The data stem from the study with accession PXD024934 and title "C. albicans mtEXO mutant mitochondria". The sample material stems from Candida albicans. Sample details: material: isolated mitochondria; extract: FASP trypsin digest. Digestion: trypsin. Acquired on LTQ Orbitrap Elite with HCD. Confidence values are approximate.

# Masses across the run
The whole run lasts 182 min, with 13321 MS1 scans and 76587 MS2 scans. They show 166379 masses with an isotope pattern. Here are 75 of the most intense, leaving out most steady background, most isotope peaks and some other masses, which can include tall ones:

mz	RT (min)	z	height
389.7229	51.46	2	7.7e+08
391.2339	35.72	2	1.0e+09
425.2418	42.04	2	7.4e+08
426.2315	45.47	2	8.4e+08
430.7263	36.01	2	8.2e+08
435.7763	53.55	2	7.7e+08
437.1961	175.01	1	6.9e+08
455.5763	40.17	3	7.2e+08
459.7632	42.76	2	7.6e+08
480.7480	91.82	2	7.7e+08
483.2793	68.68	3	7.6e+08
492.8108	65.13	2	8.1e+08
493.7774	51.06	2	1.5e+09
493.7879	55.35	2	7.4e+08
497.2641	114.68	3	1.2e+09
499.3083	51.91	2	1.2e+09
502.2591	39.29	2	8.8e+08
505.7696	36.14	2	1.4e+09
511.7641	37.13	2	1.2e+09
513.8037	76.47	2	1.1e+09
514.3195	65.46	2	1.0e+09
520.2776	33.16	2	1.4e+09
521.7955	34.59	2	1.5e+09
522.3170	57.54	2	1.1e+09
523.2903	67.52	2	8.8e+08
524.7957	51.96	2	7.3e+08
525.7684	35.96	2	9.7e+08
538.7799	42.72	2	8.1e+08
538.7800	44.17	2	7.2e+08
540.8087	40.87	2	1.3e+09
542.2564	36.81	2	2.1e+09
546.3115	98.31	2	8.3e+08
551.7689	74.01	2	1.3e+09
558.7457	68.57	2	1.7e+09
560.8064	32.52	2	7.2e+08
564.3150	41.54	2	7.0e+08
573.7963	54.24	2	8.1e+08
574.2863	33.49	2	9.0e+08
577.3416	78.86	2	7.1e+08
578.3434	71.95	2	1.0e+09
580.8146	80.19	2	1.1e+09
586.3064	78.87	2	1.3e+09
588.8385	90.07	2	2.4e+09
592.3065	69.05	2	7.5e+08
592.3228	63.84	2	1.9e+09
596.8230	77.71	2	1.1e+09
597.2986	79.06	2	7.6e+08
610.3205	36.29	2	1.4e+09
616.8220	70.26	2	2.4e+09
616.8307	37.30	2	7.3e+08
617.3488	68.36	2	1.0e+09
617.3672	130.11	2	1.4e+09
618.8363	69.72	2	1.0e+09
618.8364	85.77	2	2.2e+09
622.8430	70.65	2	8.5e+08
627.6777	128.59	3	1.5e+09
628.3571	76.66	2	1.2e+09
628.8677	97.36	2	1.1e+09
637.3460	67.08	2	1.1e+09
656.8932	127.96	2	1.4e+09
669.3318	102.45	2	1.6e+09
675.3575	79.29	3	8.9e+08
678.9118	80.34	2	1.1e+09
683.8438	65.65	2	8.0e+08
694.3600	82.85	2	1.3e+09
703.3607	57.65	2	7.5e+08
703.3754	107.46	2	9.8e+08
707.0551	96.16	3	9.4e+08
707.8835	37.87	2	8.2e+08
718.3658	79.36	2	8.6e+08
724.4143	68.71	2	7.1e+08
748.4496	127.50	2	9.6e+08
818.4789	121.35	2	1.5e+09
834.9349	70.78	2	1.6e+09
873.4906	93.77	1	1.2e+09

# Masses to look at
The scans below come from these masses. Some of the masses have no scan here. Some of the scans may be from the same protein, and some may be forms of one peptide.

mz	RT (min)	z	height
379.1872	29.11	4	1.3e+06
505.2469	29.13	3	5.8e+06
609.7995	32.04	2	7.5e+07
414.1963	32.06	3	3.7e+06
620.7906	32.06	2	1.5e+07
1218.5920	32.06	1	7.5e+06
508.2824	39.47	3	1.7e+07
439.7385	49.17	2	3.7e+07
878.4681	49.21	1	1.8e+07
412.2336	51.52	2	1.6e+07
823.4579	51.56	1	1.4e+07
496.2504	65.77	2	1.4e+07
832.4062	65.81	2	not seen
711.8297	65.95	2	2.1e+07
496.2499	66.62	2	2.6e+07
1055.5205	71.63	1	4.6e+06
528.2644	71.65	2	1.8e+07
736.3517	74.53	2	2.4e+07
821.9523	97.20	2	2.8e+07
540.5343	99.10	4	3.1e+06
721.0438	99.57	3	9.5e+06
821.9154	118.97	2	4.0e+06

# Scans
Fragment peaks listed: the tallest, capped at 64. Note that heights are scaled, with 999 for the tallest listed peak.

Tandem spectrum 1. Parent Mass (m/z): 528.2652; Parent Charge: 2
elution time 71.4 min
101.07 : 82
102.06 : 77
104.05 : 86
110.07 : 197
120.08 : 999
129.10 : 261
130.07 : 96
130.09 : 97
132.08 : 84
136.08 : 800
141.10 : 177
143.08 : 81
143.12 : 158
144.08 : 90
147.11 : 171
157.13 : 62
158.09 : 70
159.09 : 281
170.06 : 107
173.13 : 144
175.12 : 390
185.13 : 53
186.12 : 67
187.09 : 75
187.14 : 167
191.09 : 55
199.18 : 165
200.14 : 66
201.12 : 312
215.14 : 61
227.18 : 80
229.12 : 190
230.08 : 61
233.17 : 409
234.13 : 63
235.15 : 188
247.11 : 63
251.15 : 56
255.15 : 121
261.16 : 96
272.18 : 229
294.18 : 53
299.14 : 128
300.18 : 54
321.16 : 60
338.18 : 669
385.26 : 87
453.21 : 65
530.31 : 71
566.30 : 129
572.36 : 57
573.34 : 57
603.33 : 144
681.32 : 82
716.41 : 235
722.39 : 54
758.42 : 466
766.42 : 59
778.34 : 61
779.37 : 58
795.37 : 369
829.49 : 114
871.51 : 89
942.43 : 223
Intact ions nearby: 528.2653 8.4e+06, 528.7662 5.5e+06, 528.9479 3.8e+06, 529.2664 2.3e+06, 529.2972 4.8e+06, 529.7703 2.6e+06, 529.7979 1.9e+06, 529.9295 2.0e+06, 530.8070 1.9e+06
Peak assignments: 175.12 = y1 +R | 338.18 = y2 +Y | 453.21 = y3 +D | 566.30 = y4 +L | 681.32 = y5 +D | 795.37 = y6 +N | 942.43 = y7 +F | 261.16 = b2 +IF | 158.09 = y1-NH3 | 321.16 = y2-NH3 | 778.34 = y6-NH3 | 233.17 = a2 | 201.12 = DL-CO internal | 229.12 = DL internal | 230.08 = ND internal | 120.08 = Imm-F | 136.08 = Imm-Y
Possible sequences:
#1 IFNDLDYR | 0.99
Source protein: Ubiquinol-cytochrome c chaperone domain-containing protein (CAALFM_C602460CA, Q5AC35)

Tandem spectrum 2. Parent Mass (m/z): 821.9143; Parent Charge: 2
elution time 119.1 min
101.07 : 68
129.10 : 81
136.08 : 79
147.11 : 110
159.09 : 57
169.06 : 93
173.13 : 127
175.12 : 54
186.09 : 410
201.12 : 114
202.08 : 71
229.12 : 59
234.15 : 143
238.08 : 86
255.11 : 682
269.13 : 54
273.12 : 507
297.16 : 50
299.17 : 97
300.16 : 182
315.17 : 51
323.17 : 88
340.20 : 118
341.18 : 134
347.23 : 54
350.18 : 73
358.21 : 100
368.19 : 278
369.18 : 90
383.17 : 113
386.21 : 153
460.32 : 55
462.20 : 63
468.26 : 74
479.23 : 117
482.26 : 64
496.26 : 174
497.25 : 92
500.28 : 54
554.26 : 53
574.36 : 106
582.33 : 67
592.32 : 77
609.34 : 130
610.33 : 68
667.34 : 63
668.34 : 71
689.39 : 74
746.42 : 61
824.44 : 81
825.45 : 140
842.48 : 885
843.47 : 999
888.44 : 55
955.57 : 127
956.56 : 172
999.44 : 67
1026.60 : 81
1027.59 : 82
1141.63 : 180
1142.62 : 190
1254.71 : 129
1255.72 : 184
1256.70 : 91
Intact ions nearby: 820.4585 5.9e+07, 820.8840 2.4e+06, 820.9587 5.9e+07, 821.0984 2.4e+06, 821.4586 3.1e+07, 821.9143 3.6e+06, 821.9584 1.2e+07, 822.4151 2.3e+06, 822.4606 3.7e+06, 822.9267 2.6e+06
Peak assignments: 147.11 = y1 +K | 999.44 = y9 | 299.17 = b3 +IGQ | 129.10 = y1-H2O | 101.07 = Imm-Q
Possible sequences:
#1 IGQFVVSTFGVDMDK | 0.60
Source protein: Ubiquinol-cytochrome c chaperone domain-containing protein (CAALFM_C602460CA, Q5AC35), if the peptide is right
Probable second peptide in the scan: ANSIIDALPGNNLLSK, 2+, precursor 820.46. Ions: 186.09 = b2 | 234.15 = y2 | 273.12 = b3 | 347.23 = y3 | 460.32 = y4 | 842.48 = y8 | 1254.71 = y12

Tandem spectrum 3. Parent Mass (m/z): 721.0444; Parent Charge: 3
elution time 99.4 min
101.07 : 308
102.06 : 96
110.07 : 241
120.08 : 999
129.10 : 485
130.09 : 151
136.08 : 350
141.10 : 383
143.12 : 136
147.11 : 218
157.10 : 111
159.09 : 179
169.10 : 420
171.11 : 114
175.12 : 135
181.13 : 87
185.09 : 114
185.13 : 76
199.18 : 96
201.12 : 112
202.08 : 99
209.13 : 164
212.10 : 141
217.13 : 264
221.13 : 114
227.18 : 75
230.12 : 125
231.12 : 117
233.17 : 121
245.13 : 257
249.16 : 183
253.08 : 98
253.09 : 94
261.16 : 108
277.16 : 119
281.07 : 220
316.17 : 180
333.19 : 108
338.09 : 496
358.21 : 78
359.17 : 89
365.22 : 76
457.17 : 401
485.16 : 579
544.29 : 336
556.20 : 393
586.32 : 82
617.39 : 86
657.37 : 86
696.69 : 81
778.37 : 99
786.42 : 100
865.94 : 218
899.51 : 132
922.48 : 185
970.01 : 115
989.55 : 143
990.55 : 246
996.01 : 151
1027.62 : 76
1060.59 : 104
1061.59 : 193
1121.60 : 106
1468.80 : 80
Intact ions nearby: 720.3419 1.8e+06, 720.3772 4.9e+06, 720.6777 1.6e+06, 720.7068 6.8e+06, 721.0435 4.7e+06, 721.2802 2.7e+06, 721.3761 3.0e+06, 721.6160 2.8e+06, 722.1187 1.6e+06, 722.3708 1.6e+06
Peak assignments: 147.11 = y1 +K | 333.19 = y2 +W | 544.29 = y4 +PN | 657.37 = y5 +L | 786.42 = y6 +E | 899.51 = y7 +I | 865.94 = y14 2+ | 922.48 = y15 2+ +L | 996.01 = y16 2+ +F | 696.69 = y17 3+ +P | 169.10 = b2 +AP | 316.17 = b3 +F | 129.10 = y1-H2O | 130.09 = y1-NH3 | 141.10 = a2 | 358.21 = PFL internal | 102.06 = Imm-E | 120.08 = Imm-F | 159.09 = Imm-W
Possible sequences:
#1 APFLSEDEDKKIELPNWK with an M+2 precursor | 0.99
Source protein: Ubiquinol-cytochrome c chaperone domain-containing protein (CAALFM_C602460CA, Q5AC35)

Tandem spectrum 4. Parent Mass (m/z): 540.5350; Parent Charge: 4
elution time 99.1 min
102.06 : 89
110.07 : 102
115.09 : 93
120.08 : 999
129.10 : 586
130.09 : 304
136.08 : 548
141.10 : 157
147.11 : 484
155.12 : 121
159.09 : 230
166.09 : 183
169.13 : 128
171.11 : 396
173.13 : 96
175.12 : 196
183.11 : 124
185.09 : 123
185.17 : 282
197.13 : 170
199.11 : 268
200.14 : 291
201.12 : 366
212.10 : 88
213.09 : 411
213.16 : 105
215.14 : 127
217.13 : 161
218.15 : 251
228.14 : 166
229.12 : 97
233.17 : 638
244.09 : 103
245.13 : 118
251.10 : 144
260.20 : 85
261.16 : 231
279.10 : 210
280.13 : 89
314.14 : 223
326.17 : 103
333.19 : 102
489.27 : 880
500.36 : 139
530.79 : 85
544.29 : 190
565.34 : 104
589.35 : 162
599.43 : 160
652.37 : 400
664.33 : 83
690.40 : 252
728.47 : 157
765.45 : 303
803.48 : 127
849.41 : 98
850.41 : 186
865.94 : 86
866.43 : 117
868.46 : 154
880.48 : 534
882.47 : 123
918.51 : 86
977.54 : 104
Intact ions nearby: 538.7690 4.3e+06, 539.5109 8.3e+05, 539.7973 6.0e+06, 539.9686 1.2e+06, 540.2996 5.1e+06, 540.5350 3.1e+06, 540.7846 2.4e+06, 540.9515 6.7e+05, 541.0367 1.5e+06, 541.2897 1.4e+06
Peak assignments: 147.11 = y1 +K | 333.19 = y2 +W | 544.29 = y4 +PN | 865.94 = y14 2+ | 129.10 = y1-H2O | 130.09 = y1-NH3 | 141.10 = a2 | 102.06 = Imm-E | 120.08 = Imm-F | 159.09 = Imm-W | 866.43 = y14 2+ isotope
Possible sequences:
#1 APFLSEDEDKKIELPNWK | 0.90
Source protein: Ubiquinol-cytochrome c chaperone domain-containing protein (CAALFM_C602460CA, Q5AC35)

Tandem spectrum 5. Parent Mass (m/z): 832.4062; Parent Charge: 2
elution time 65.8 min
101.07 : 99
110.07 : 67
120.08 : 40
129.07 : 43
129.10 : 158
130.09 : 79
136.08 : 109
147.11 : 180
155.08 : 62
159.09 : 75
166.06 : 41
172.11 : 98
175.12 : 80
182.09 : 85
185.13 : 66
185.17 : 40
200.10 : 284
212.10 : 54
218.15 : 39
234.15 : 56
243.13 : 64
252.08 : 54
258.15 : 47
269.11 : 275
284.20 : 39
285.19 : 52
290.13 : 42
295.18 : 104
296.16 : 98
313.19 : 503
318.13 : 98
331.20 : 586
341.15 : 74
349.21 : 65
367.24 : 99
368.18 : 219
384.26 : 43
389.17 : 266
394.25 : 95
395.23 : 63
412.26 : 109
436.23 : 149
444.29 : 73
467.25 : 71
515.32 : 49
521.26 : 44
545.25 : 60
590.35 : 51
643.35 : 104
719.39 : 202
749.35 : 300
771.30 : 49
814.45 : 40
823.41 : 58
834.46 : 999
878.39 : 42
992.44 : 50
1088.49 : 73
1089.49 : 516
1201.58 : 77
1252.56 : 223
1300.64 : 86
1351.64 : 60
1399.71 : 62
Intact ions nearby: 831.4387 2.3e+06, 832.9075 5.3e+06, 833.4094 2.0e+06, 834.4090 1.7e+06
Peak assignments: 147.11 = y1 +K | 218.15 = y2 +A | 521.26 = y5 +SDT | 749.35 = y7 +PM | 878.39 = y8 +E | 992.44 = y9 +N | 1089.49 = y10 +P | 545.25 = y10 2+ | 1252.56 = y11 +Y | 1351.64 = y12 +V | 200.10 = b2 +QA | 313.19 = b3 +L | 412.26 = b4 +V | 129.10 = y1-H2O | 130.09 = y1-NH3 | 182.09 = b2-H2O | 295.18 = b3-H2O | 296.16 = b3-NH3 | 394.25 = b4-H2O | 395.23 = b4-NH3 | 101.07 = a1 | 172.11 = a2 | 285.19 = a3 | 384.26 = a4 | 823.41 = parent-H2O 2+ | 185.13 = AL internal | 212.10 = PN internal | 284.20 = ALV internal | 341.15 = PNE internal | 136.08 = Imm-Y
Possible sequences:
#1 QALVYPNEPMSDTAK | 0.99
Source protein: Ubiquinol-cytochrome c chaperone domain-containing protein (CAALFM_C602460CA, Q5AC35)

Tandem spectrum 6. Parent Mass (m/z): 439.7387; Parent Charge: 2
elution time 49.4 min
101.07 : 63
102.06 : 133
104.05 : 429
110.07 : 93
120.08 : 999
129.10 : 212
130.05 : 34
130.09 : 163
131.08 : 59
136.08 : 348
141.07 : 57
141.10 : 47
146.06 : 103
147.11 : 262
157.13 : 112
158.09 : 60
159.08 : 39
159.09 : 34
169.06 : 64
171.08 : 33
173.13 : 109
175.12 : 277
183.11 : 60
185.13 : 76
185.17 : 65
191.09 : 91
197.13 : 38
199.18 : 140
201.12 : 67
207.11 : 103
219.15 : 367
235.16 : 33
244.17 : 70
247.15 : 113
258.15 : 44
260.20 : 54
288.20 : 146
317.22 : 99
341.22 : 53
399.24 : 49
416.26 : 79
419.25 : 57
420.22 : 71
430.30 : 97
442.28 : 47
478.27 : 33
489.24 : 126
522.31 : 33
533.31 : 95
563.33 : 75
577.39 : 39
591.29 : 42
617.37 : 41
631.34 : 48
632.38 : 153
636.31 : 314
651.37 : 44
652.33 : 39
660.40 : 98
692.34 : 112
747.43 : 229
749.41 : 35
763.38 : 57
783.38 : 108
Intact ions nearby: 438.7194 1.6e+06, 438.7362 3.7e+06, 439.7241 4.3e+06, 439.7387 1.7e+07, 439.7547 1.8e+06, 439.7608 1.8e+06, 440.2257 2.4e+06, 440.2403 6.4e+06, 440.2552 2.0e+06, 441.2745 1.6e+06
Peak assignments: 147.11 = y1 +K | 260.20 = y2 +I | 317.22 = y3 +G | 430.30 = y4 +L | 660.40 = y6 +TE | 747.43 = y7 +S | 129.10 = y1-H2O | 130.09 = y1-NH3 | 191.09 = a2 | 102.06 = Imm-E | 104.05 = Imm-M
Possible sequences:
#1 MSTELGIK | 0.99
Source protein: Ubiquinol-cytochrome c chaperone domain-containing protein (CAALFM_C602460CA, Q5AC35)

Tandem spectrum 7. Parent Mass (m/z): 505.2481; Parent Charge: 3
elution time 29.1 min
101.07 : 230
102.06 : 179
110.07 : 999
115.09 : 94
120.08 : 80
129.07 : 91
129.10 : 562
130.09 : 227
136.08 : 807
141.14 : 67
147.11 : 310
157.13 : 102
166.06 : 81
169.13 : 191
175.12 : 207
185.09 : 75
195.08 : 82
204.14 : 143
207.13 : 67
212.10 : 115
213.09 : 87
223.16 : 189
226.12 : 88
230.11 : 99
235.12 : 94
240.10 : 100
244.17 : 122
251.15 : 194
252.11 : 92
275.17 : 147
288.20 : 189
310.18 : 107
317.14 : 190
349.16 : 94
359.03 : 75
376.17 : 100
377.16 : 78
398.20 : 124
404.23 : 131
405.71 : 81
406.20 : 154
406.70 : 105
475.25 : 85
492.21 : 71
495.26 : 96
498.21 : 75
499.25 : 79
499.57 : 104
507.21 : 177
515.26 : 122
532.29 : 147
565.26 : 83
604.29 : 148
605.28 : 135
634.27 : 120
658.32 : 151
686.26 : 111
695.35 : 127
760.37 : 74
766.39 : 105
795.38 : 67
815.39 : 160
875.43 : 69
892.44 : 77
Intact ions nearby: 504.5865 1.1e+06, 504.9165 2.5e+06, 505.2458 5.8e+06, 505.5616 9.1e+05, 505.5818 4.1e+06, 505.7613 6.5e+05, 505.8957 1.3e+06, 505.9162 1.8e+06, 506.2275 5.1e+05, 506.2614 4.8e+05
Peak assignments: 147.11 = y1 +K | 310.18 = y2 +Y | 495.26 = y4 +GQ | 658.32 = y5 +Y | 795.38 = y6 +H | 398.20 = y6 2+ | 892.44 = y7 +P | 129.10 = y1-H2O | 130.09 = y1-NH3 | 240.10 = b2-H2O | 604.29 = b5-H2O | 605.28 = b5-NH3 | 101.07 = a1 | 230.11 = a2 | 499.25 = parent-H2O 3+ | 499.57 = parent-NH3 3+ | 102.06 = Imm-E | 110.07 = Imm-H | 136.08 = Imm-Y
Possible sequences:
#1 QELHNPHYGQYK | 0.99
Source protein: Vacuolar protein sorting-associated protein 45 (CAALFM_C603300CA, A0A1D8PQ45)

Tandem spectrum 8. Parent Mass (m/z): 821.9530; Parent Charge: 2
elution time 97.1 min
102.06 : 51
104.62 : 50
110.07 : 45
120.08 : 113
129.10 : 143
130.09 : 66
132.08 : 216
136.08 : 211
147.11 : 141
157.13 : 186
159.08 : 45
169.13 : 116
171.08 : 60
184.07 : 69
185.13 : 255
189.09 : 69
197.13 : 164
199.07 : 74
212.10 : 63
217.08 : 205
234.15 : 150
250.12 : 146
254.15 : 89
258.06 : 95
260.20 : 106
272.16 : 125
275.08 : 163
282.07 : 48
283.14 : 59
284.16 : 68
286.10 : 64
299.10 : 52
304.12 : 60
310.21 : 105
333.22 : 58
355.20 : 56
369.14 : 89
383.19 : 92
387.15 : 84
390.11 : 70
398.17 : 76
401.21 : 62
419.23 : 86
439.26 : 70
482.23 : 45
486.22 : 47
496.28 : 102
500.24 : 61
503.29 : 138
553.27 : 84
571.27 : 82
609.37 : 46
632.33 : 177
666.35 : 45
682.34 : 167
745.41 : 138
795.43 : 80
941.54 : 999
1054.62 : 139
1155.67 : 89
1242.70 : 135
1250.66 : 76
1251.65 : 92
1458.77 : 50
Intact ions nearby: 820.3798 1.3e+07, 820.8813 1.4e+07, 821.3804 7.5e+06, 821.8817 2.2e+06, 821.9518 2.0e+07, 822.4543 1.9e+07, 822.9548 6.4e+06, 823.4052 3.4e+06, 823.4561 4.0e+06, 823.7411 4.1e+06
Peak assignments: 147.11 = y1 +K | 260.20 = y2 +L | 503.29 = y4 +QD | 632.33 = y5 +E | 745.41 = y6 +I | 941.54 = y8 +PV | 1054.62 = y9 +L | 1155.67 = y10 +T | 1242.70 = y11 +S | 1458.77 = y13 +SE | 185.13 = b2 +LA | 272.16 = b3 +S | 401.21 = b4 +E | 129.10 = y1-H2O | 130.09 = y1-NH3 | 254.15 = b3-H2O | 383.19 = b4-H2O | 1251.65 = b12-NH3 | 157.13 = a2 | 159.08 = AS internal | 169.13 = PV-CO internal | 171.08 = ST-H2O internal | 189.09 = ST internal | 197.13 = PV internal | 199.07 = SE-H2O internal | 217.08 = SE internal | 286.10 = SES-H2O internal | 304.12 = SES internal | 310.21 = LPV internal | 486.22 = IEQD internal | 682.34 = PVIEQD internal | 102.06 = Imm-E
Possible sequences:
#1 LASESTLPVIEQDLK | 0.99
Source protein: Ubiquinol-cytochrome c chaperone domain-containing protein (CAALFM_C602460CA, Q5AC35)
Probable second peptide in the scan: NC[+57.0215]DPNADLMLYVSK, 2+, precursor 820.38. Ions: 234.15 = y2 | 275.08 = b2 | 333.22 = y3 | 390.11 = b3 | 496.28 = y4 | 609.37 = y5 | 1250.66 = y11

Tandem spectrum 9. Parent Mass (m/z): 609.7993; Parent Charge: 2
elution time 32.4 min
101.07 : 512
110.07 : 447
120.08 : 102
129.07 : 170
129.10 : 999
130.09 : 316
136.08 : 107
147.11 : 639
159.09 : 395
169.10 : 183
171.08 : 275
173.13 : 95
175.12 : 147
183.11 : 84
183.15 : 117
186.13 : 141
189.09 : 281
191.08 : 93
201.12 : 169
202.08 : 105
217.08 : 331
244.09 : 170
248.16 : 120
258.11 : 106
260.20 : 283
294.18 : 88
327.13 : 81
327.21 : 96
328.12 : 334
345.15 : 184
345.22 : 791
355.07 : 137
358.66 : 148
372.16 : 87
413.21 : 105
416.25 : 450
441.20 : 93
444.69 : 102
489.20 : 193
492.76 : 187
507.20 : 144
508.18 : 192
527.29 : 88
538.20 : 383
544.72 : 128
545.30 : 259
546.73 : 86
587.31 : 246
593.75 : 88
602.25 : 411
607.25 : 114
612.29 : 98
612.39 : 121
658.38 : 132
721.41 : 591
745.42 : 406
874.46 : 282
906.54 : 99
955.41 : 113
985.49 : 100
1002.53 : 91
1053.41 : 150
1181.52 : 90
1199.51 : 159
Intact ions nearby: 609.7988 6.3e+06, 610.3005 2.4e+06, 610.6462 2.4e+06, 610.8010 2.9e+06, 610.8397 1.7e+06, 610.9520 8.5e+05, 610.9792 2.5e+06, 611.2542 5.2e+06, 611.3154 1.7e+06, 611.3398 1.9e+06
Peak assignments: 147.11 = y1 +K | 248.16 = y2 +T | 345.22 = y3 +P | 416.25 = y4 +A | 545.30 = y5 +E | 658.38 = y6 +I | 745.42 = y7 +S | 874.46 = y8 +E | 1002.53 = y9 +Q | 217.08 = b2 +TD | 345.15 = b3 +Q | 129.10 = y1-H2O | 130.09 = y1-NH3 | 327.21 = y3-H2O | 527.29 = y5-H2O | 985.49 = y9-NH3 | 492.76 = y9-H2O 2+ | 327.13 = b3-H2O | 328.12 = b3-NH3 | 189.09 = a2 | 101.07 = Imm-Q
Possible sequences:
#1 TDQESIEAPTK | 0.99
Source protein: Ubiquinol-cytochrome c chaperone domain-containing protein (CAALFM_C602460CA, Q5AC35)

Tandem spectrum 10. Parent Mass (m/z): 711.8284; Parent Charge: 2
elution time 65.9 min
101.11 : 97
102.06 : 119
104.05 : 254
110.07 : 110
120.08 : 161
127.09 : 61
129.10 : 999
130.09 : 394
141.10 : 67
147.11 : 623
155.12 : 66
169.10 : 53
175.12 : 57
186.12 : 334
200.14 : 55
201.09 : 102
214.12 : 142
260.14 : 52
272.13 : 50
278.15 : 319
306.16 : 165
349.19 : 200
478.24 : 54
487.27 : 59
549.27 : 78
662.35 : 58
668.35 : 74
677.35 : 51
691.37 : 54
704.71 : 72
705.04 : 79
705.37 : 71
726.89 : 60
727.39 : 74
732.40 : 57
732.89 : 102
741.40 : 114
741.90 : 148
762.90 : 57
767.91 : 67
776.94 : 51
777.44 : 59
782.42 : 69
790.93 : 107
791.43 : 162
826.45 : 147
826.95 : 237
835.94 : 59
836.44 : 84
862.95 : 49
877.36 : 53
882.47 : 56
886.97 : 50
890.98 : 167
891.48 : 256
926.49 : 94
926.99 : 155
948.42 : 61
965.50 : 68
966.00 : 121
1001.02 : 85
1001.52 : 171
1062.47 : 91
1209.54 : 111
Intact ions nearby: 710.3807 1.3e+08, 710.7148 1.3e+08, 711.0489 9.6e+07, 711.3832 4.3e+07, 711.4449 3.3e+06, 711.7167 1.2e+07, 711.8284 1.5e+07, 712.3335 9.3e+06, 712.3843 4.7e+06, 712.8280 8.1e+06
Peak assignments: 175.12 = y1 +R | 306.16 = y2 +M | 948.42 = y8 | 1062.47 = y9 +N | 1209.54 = y10 +F | 214.12 = b2 +NV | 186.12 = a2 | 102.06 = Imm-E | 104.05 = Imm-M | 120.08 = Imm-F
Possible sequences:
#1 NVFNANENVDMR | 0.90
Source protein: Ubiquinol-cytochrome c chaperone domain-containing protein (CAALFM_C602460CA, Q5AC35)

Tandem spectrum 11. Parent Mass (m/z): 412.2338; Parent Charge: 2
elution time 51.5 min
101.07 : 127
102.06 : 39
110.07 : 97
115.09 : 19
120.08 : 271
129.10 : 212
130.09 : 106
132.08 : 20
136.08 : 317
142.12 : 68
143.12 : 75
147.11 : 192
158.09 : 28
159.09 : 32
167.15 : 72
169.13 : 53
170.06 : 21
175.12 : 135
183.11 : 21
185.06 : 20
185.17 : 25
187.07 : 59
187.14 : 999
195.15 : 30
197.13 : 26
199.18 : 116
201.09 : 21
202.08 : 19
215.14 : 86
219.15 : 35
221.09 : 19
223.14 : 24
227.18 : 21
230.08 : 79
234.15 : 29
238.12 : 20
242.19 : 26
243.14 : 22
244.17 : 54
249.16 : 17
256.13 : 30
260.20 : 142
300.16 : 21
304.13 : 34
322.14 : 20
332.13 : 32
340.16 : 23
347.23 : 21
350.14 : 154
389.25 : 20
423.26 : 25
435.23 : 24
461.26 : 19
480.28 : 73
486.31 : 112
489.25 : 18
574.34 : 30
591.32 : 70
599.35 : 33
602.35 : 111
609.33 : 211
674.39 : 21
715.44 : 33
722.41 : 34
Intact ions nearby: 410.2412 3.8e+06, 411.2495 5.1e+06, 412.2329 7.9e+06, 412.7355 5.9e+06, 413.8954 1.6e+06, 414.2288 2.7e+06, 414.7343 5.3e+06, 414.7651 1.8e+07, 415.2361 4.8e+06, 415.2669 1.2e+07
Peak assignments: 147.11 = y1 +K | 260.20 = y2 +L | 423.26 = y3 +Y | 480.28 = y4 +G | 609.33 = y5 +E | 722.41 = y6 +I | 215.14 = b2 +TI | 129.10 = y1-H2O | 130.09 = y1-NH3 | 242.19 = y2-H2O | 591.32 = y5-H2O | 197.13 = b2-H2O | 187.14 = a2 | 187.07 = EG internal | 221.09 = GY internal | 243.14 = IE internal | 300.16 = IEG internal | 332.13 = EGY-H2O internal | 350.14 = EGY internal | 102.06 = Imm-E | 136.08 = Imm-Y
Possible sequences:
#1 TIEGYLK | 0.99
Source protein: Ubiquinol-cytochrome c chaperone domain-containing protein (CAALFM_C602460CA, Q5AC35)

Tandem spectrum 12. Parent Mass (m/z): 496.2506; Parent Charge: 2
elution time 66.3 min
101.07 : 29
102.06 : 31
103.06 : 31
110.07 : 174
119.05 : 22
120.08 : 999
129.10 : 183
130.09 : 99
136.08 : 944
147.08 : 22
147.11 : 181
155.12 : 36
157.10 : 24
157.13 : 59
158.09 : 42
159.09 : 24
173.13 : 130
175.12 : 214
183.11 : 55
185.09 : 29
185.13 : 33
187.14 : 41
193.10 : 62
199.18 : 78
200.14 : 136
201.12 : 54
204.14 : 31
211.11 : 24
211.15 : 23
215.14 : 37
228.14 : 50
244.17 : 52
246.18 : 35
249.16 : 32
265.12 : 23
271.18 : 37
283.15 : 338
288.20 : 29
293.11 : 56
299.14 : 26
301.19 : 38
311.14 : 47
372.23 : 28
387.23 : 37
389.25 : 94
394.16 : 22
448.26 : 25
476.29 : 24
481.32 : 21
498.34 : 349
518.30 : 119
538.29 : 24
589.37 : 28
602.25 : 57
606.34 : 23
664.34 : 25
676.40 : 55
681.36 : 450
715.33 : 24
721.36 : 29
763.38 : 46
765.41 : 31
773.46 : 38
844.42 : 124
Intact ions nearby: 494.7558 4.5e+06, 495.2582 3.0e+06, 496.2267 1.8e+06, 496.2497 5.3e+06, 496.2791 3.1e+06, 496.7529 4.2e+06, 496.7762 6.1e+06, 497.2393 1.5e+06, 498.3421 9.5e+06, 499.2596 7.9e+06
Peak assignments: 175.12 = y1 +R | 288.20 = y2 +L | 389.25 = y3 +T | 518.30 = y4 +E | 681.36 = y5 +Y | 844.42 = y6 +Y | 311.14 = b2 +FY | 158.09 = y1-NH3 | 271.18 = y2-NH3 | 372.23 = y3-NH3 | 664.34 = y5-NH3 | 283.15 = a2 | 187.14 = TL-CO internal | 215.14 = TL internal | 265.12 = YE-CO internal | 293.11 = YE internal | 394.16 = YET internal | 102.06 = Imm-E | 120.08 = Imm-F | 136.08 = Imm-Y
Possible sequences:
#1 FYYETLR | 0.99
Source protein: Ubiquinol-cytochrome c chaperone domain-containing protein (CAALFM_C602460CA, Q5AC35)

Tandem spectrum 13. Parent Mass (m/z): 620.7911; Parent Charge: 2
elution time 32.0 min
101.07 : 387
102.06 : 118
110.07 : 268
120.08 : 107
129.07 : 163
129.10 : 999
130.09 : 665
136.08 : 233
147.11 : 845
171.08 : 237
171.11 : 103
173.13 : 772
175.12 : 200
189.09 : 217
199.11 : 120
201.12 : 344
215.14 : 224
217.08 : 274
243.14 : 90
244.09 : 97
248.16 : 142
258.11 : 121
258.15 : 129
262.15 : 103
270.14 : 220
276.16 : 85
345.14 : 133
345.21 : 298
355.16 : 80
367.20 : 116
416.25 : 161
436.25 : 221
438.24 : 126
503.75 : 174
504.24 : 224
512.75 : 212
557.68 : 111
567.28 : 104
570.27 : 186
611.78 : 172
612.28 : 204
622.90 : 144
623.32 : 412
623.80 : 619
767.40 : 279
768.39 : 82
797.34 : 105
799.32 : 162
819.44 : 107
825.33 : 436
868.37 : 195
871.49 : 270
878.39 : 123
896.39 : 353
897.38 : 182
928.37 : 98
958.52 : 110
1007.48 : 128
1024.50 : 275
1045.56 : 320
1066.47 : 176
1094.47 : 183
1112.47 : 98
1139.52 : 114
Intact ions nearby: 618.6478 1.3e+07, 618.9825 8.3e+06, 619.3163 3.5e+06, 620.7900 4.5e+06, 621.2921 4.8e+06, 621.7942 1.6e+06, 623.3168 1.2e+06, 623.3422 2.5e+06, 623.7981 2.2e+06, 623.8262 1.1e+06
Against scan 9, the neutral mass is about 21.98 Da heavier. Shared peaks include that scan's b2, b3, y1, y2, y3 and y4. Moved by the same mass: that scan's y5 to 567.28, y7 to 767.40, y9 to 1024.50.
Peak assignments: 147.11 = y1 +K | 248.16 = y2 +T | 345.21 = y3 +P | 416.25 = y4 +A | 567.28 = y5 +E[+21.9819] | 767.40 = y7 +SI | 1024.50 = y9 +QE | 512.75 = y9 2+ | 1139.52 = y10 +D | 570.27 = y10 2+ | 217.08 = b2 +TD | 345.14 = b3 +Q | 825.33 = b7 | 1094.47 = b10 +APT | 129.10 = y1-H2O | 130.09 = y1-NH3 | 503.75 = y9-H2O 2+ | 504.24 = y9-NH3 2+ | 189.09 = a2 | 797.34 = a7 | 1066.47 = a10 | 611.78 = parent-H2O 2+ | 612.28 = parent-NH3 2+ | 270.14 = APT internal | 101.07 = Imm-Q | 102.06 = Imm-E
Possible sequences:
#1 TDQESIEAPTK and a sodium ion in place of a proton (+21.982 Da), position not fixed by the fragments | 0.90
Source protein: Ubiquinol-cytochrome c chaperone domain-containing protein (CAALFM_C602460CA, Q5AC35)

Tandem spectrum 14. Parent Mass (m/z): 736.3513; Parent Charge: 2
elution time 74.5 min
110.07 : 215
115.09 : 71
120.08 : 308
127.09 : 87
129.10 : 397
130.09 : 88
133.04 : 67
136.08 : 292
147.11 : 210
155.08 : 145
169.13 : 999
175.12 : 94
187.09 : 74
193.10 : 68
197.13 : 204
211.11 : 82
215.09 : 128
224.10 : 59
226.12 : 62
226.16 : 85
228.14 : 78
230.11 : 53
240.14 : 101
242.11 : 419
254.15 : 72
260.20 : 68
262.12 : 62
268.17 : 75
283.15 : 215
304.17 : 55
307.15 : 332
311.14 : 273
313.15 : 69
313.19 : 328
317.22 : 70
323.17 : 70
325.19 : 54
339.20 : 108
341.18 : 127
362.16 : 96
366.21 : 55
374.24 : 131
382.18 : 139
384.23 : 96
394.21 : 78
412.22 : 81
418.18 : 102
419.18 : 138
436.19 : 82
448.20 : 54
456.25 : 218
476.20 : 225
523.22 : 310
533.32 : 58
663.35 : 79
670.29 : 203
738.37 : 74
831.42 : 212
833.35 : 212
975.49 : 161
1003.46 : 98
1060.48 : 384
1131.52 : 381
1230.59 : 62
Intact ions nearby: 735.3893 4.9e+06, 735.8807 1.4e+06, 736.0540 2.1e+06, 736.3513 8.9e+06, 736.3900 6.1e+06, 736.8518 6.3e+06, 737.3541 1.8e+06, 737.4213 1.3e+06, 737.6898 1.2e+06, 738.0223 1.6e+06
Peak assignments: 147.11 = y1 +K | 307.15 = y2 +C[+57.0215] | 436.19 = y3 +E | 523.22 = y4 +S | 670.29 = y5 +F | 833.35 = y6 +Y | 1003.46 = y8 +GI | 1060.48 = y9 +G | 1131.52 = y10 +A | 1230.59 = y11 +V | 242.11 = b3 +SGP | 341.18 = b4 +V | 412.22 = b5 +A | 129.10 = y1-H2O | 130.09 = y1-NH3 | 418.18 = y3-H2O | 224.10 = b3-H2O | 323.17 = b4-H2O | 394.21 = b5-H2O | 313.19 = a4 | 384.23 = a5 | 228.14 = VAG internal | 254.15 = GPV internal | 268.17 = PVA internal | 325.19 = GPVA internal | 120.08 = Imm-F | 133.04 = Imm-C(cam) | 136.08 = Imm-Y
Possible sequences:
#1 SGPVAGGIYFSEC[+57.0215]K | 0.99
Source protein: Ubiquinol-cytochrome c chaperone domain-containing protein (CAALFM_C602460CA, Q5AC35)

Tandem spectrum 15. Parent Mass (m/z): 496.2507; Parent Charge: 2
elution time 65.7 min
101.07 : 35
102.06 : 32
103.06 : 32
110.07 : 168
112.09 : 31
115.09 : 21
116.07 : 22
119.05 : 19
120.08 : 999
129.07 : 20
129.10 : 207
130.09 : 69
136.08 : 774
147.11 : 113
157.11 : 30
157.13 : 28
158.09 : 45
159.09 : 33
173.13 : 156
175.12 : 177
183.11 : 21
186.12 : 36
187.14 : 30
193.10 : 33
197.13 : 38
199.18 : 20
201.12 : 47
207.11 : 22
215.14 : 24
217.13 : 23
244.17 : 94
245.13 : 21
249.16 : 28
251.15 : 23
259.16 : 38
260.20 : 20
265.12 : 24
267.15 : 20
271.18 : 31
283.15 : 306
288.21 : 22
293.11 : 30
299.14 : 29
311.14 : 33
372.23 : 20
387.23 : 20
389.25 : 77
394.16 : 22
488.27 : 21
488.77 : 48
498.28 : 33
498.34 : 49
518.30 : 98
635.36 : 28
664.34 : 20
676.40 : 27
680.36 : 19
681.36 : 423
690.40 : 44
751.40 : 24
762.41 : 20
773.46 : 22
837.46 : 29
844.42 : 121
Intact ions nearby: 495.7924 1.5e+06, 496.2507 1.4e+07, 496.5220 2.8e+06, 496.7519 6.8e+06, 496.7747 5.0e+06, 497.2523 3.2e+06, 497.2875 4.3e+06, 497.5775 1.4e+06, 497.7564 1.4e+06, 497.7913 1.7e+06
Same precursor as scan 12. Shared peaks include that scan's b2, y1, y2, y3, y4, y5 and y6.
Peak assignments: 175.12 = y1 +R | 288.21 = y2 +L | 389.25 = y3 +T | 518.30 = y4 +E | 681.36 = y5 +Y | 844.42 = y6 +Y | 311.14 = b2 +FY | 157.11 = y1-H2O | 158.09 = y1-NH3 | 271.18 = y2-NH3 | 372.23 = y3-NH3 | 283.15 = a2 | 187.14 = TL-CO internal | 197.13 = TL-H2O internal | 215.14 = TL internal | 265.12 = YE-CO internal | 293.11 = YE internal | 394.16 = YET internal | 102.06 = Imm-E | 112.09 = Imm-R-NH3 | 120.08 = Imm-F | 136.08 = Imm-Y
Possible sequences:
#1 FYYETLR | 0.99
Source protein: Ubiquinol-cytochrome c chaperone domain-containing protein (CAALFM_C602460CA, Q5AC35)

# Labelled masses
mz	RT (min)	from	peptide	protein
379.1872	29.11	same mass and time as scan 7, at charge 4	QELHNPHYGQYK	Vacuolar protein sorting-associated protein 45 (A0A1D8PQ45)
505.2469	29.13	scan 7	QELHNPHYGQYK	Vacuolar protein sorting-associated protein 45 (A0A1D8PQ45)
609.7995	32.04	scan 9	TDQESIEAPTK	Ubiquinol-cytochrome c chaperone domain-containing protein (Q5AC35)
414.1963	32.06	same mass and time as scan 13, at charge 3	TDQESIEAPTK with a sodium ion in place of a proton (+21.982 Da); the site is not settled	Ubiquinol-cytochrome c chaperone domain-containing protein (Q5AC35)
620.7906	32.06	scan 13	TDQESIEAPTK, carrying a sodium ion in place of a proton (+21.982 Da) at an undetermined site	Ubiquinol-cytochrome c chaperone domain-containing protein (Q5AC35)
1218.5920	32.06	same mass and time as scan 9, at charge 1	TDQESIEAPTK	Ubiquinol-cytochrome c chaperone domain-containing protein (Q5AC35)
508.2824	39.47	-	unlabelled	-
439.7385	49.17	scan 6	MSTELGIK	Ubiquinol-cytochrome c chaperone domain-containing protein (Q5AC35)
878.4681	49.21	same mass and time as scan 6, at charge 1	MSTELGIK	Ubiquinol-cytochrome c chaperone domain-containing protein (Q5AC35)
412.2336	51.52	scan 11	TIEGYLK	Ubiquinol-cytochrome c chaperone domain-containing protein (Q5AC35)
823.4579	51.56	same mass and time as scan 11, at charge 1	TIEGYLK	Ubiquinol-cytochrome c chaperone domain-containing protein (Q5AC35)
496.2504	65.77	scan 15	FYYETLR	Ubiquinol-cytochrome c chaperone domain-containing protein (Q5AC35)
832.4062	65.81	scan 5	QALVYPNEPMSDTAK	Ubiquinol-cytochrome c chaperone domain-containing protein (Q5AC35)
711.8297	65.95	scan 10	NVFNANENVDMR	Ubiquinol-cytochrome c chaperone domain-containing protein (Q5AC35)
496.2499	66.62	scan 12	FYYETLR	Ubiquinol-cytochrome c chaperone domain-containing protein (Q5AC35)
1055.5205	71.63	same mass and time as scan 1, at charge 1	IFNDLDYR	Ubiquinol-cytochrome c chaperone domain-containing protein (Q5AC35)
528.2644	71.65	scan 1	IFNDLDYR	Ubiquinol-cytochrome c chaperone domain-containing protein (Q5AC35)
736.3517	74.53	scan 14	SGPVAGGIYFSEC[+57.0215]K	Ubiquinol-cytochrome c chaperone domain-containing protein (Q5AC35)
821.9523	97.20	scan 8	LASESTLPVIEQDLK	Ubiquinol-cytochrome c chaperone domain-containing protein (Q5AC35)
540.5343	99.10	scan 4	APFLSEDEDKKIELPNWK	Ubiquinol-cytochrome c chaperone domain-containing protein (Q5AC35)
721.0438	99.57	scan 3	APFLSEDEDKKIELPNWK with an M+2 precursor	Ubiquinol-cytochrome c chaperone domain-containing protein (Q5AC35)
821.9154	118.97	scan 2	IGQFVVSTFGVDMDK (uncertain)	Ubiquinol-cytochrome c chaperone domain-containing protein (Q5AC35), if the peptide is right

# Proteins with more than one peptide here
- Scans 1, 3, 4, 5, 6, 8, 9, 10, 11, 12, 13, 14 and 15: 10 peptides of Ubiquinol-cytochrome c chaperone domain-containing protein (CAALFM_C602460CA, Q5AC35). These scans cover residues 36-61, 71-88, 108-121, 123-144, 186-201, 205-211 and 242-253 of its 326 residues. Scan 2 may belong here too.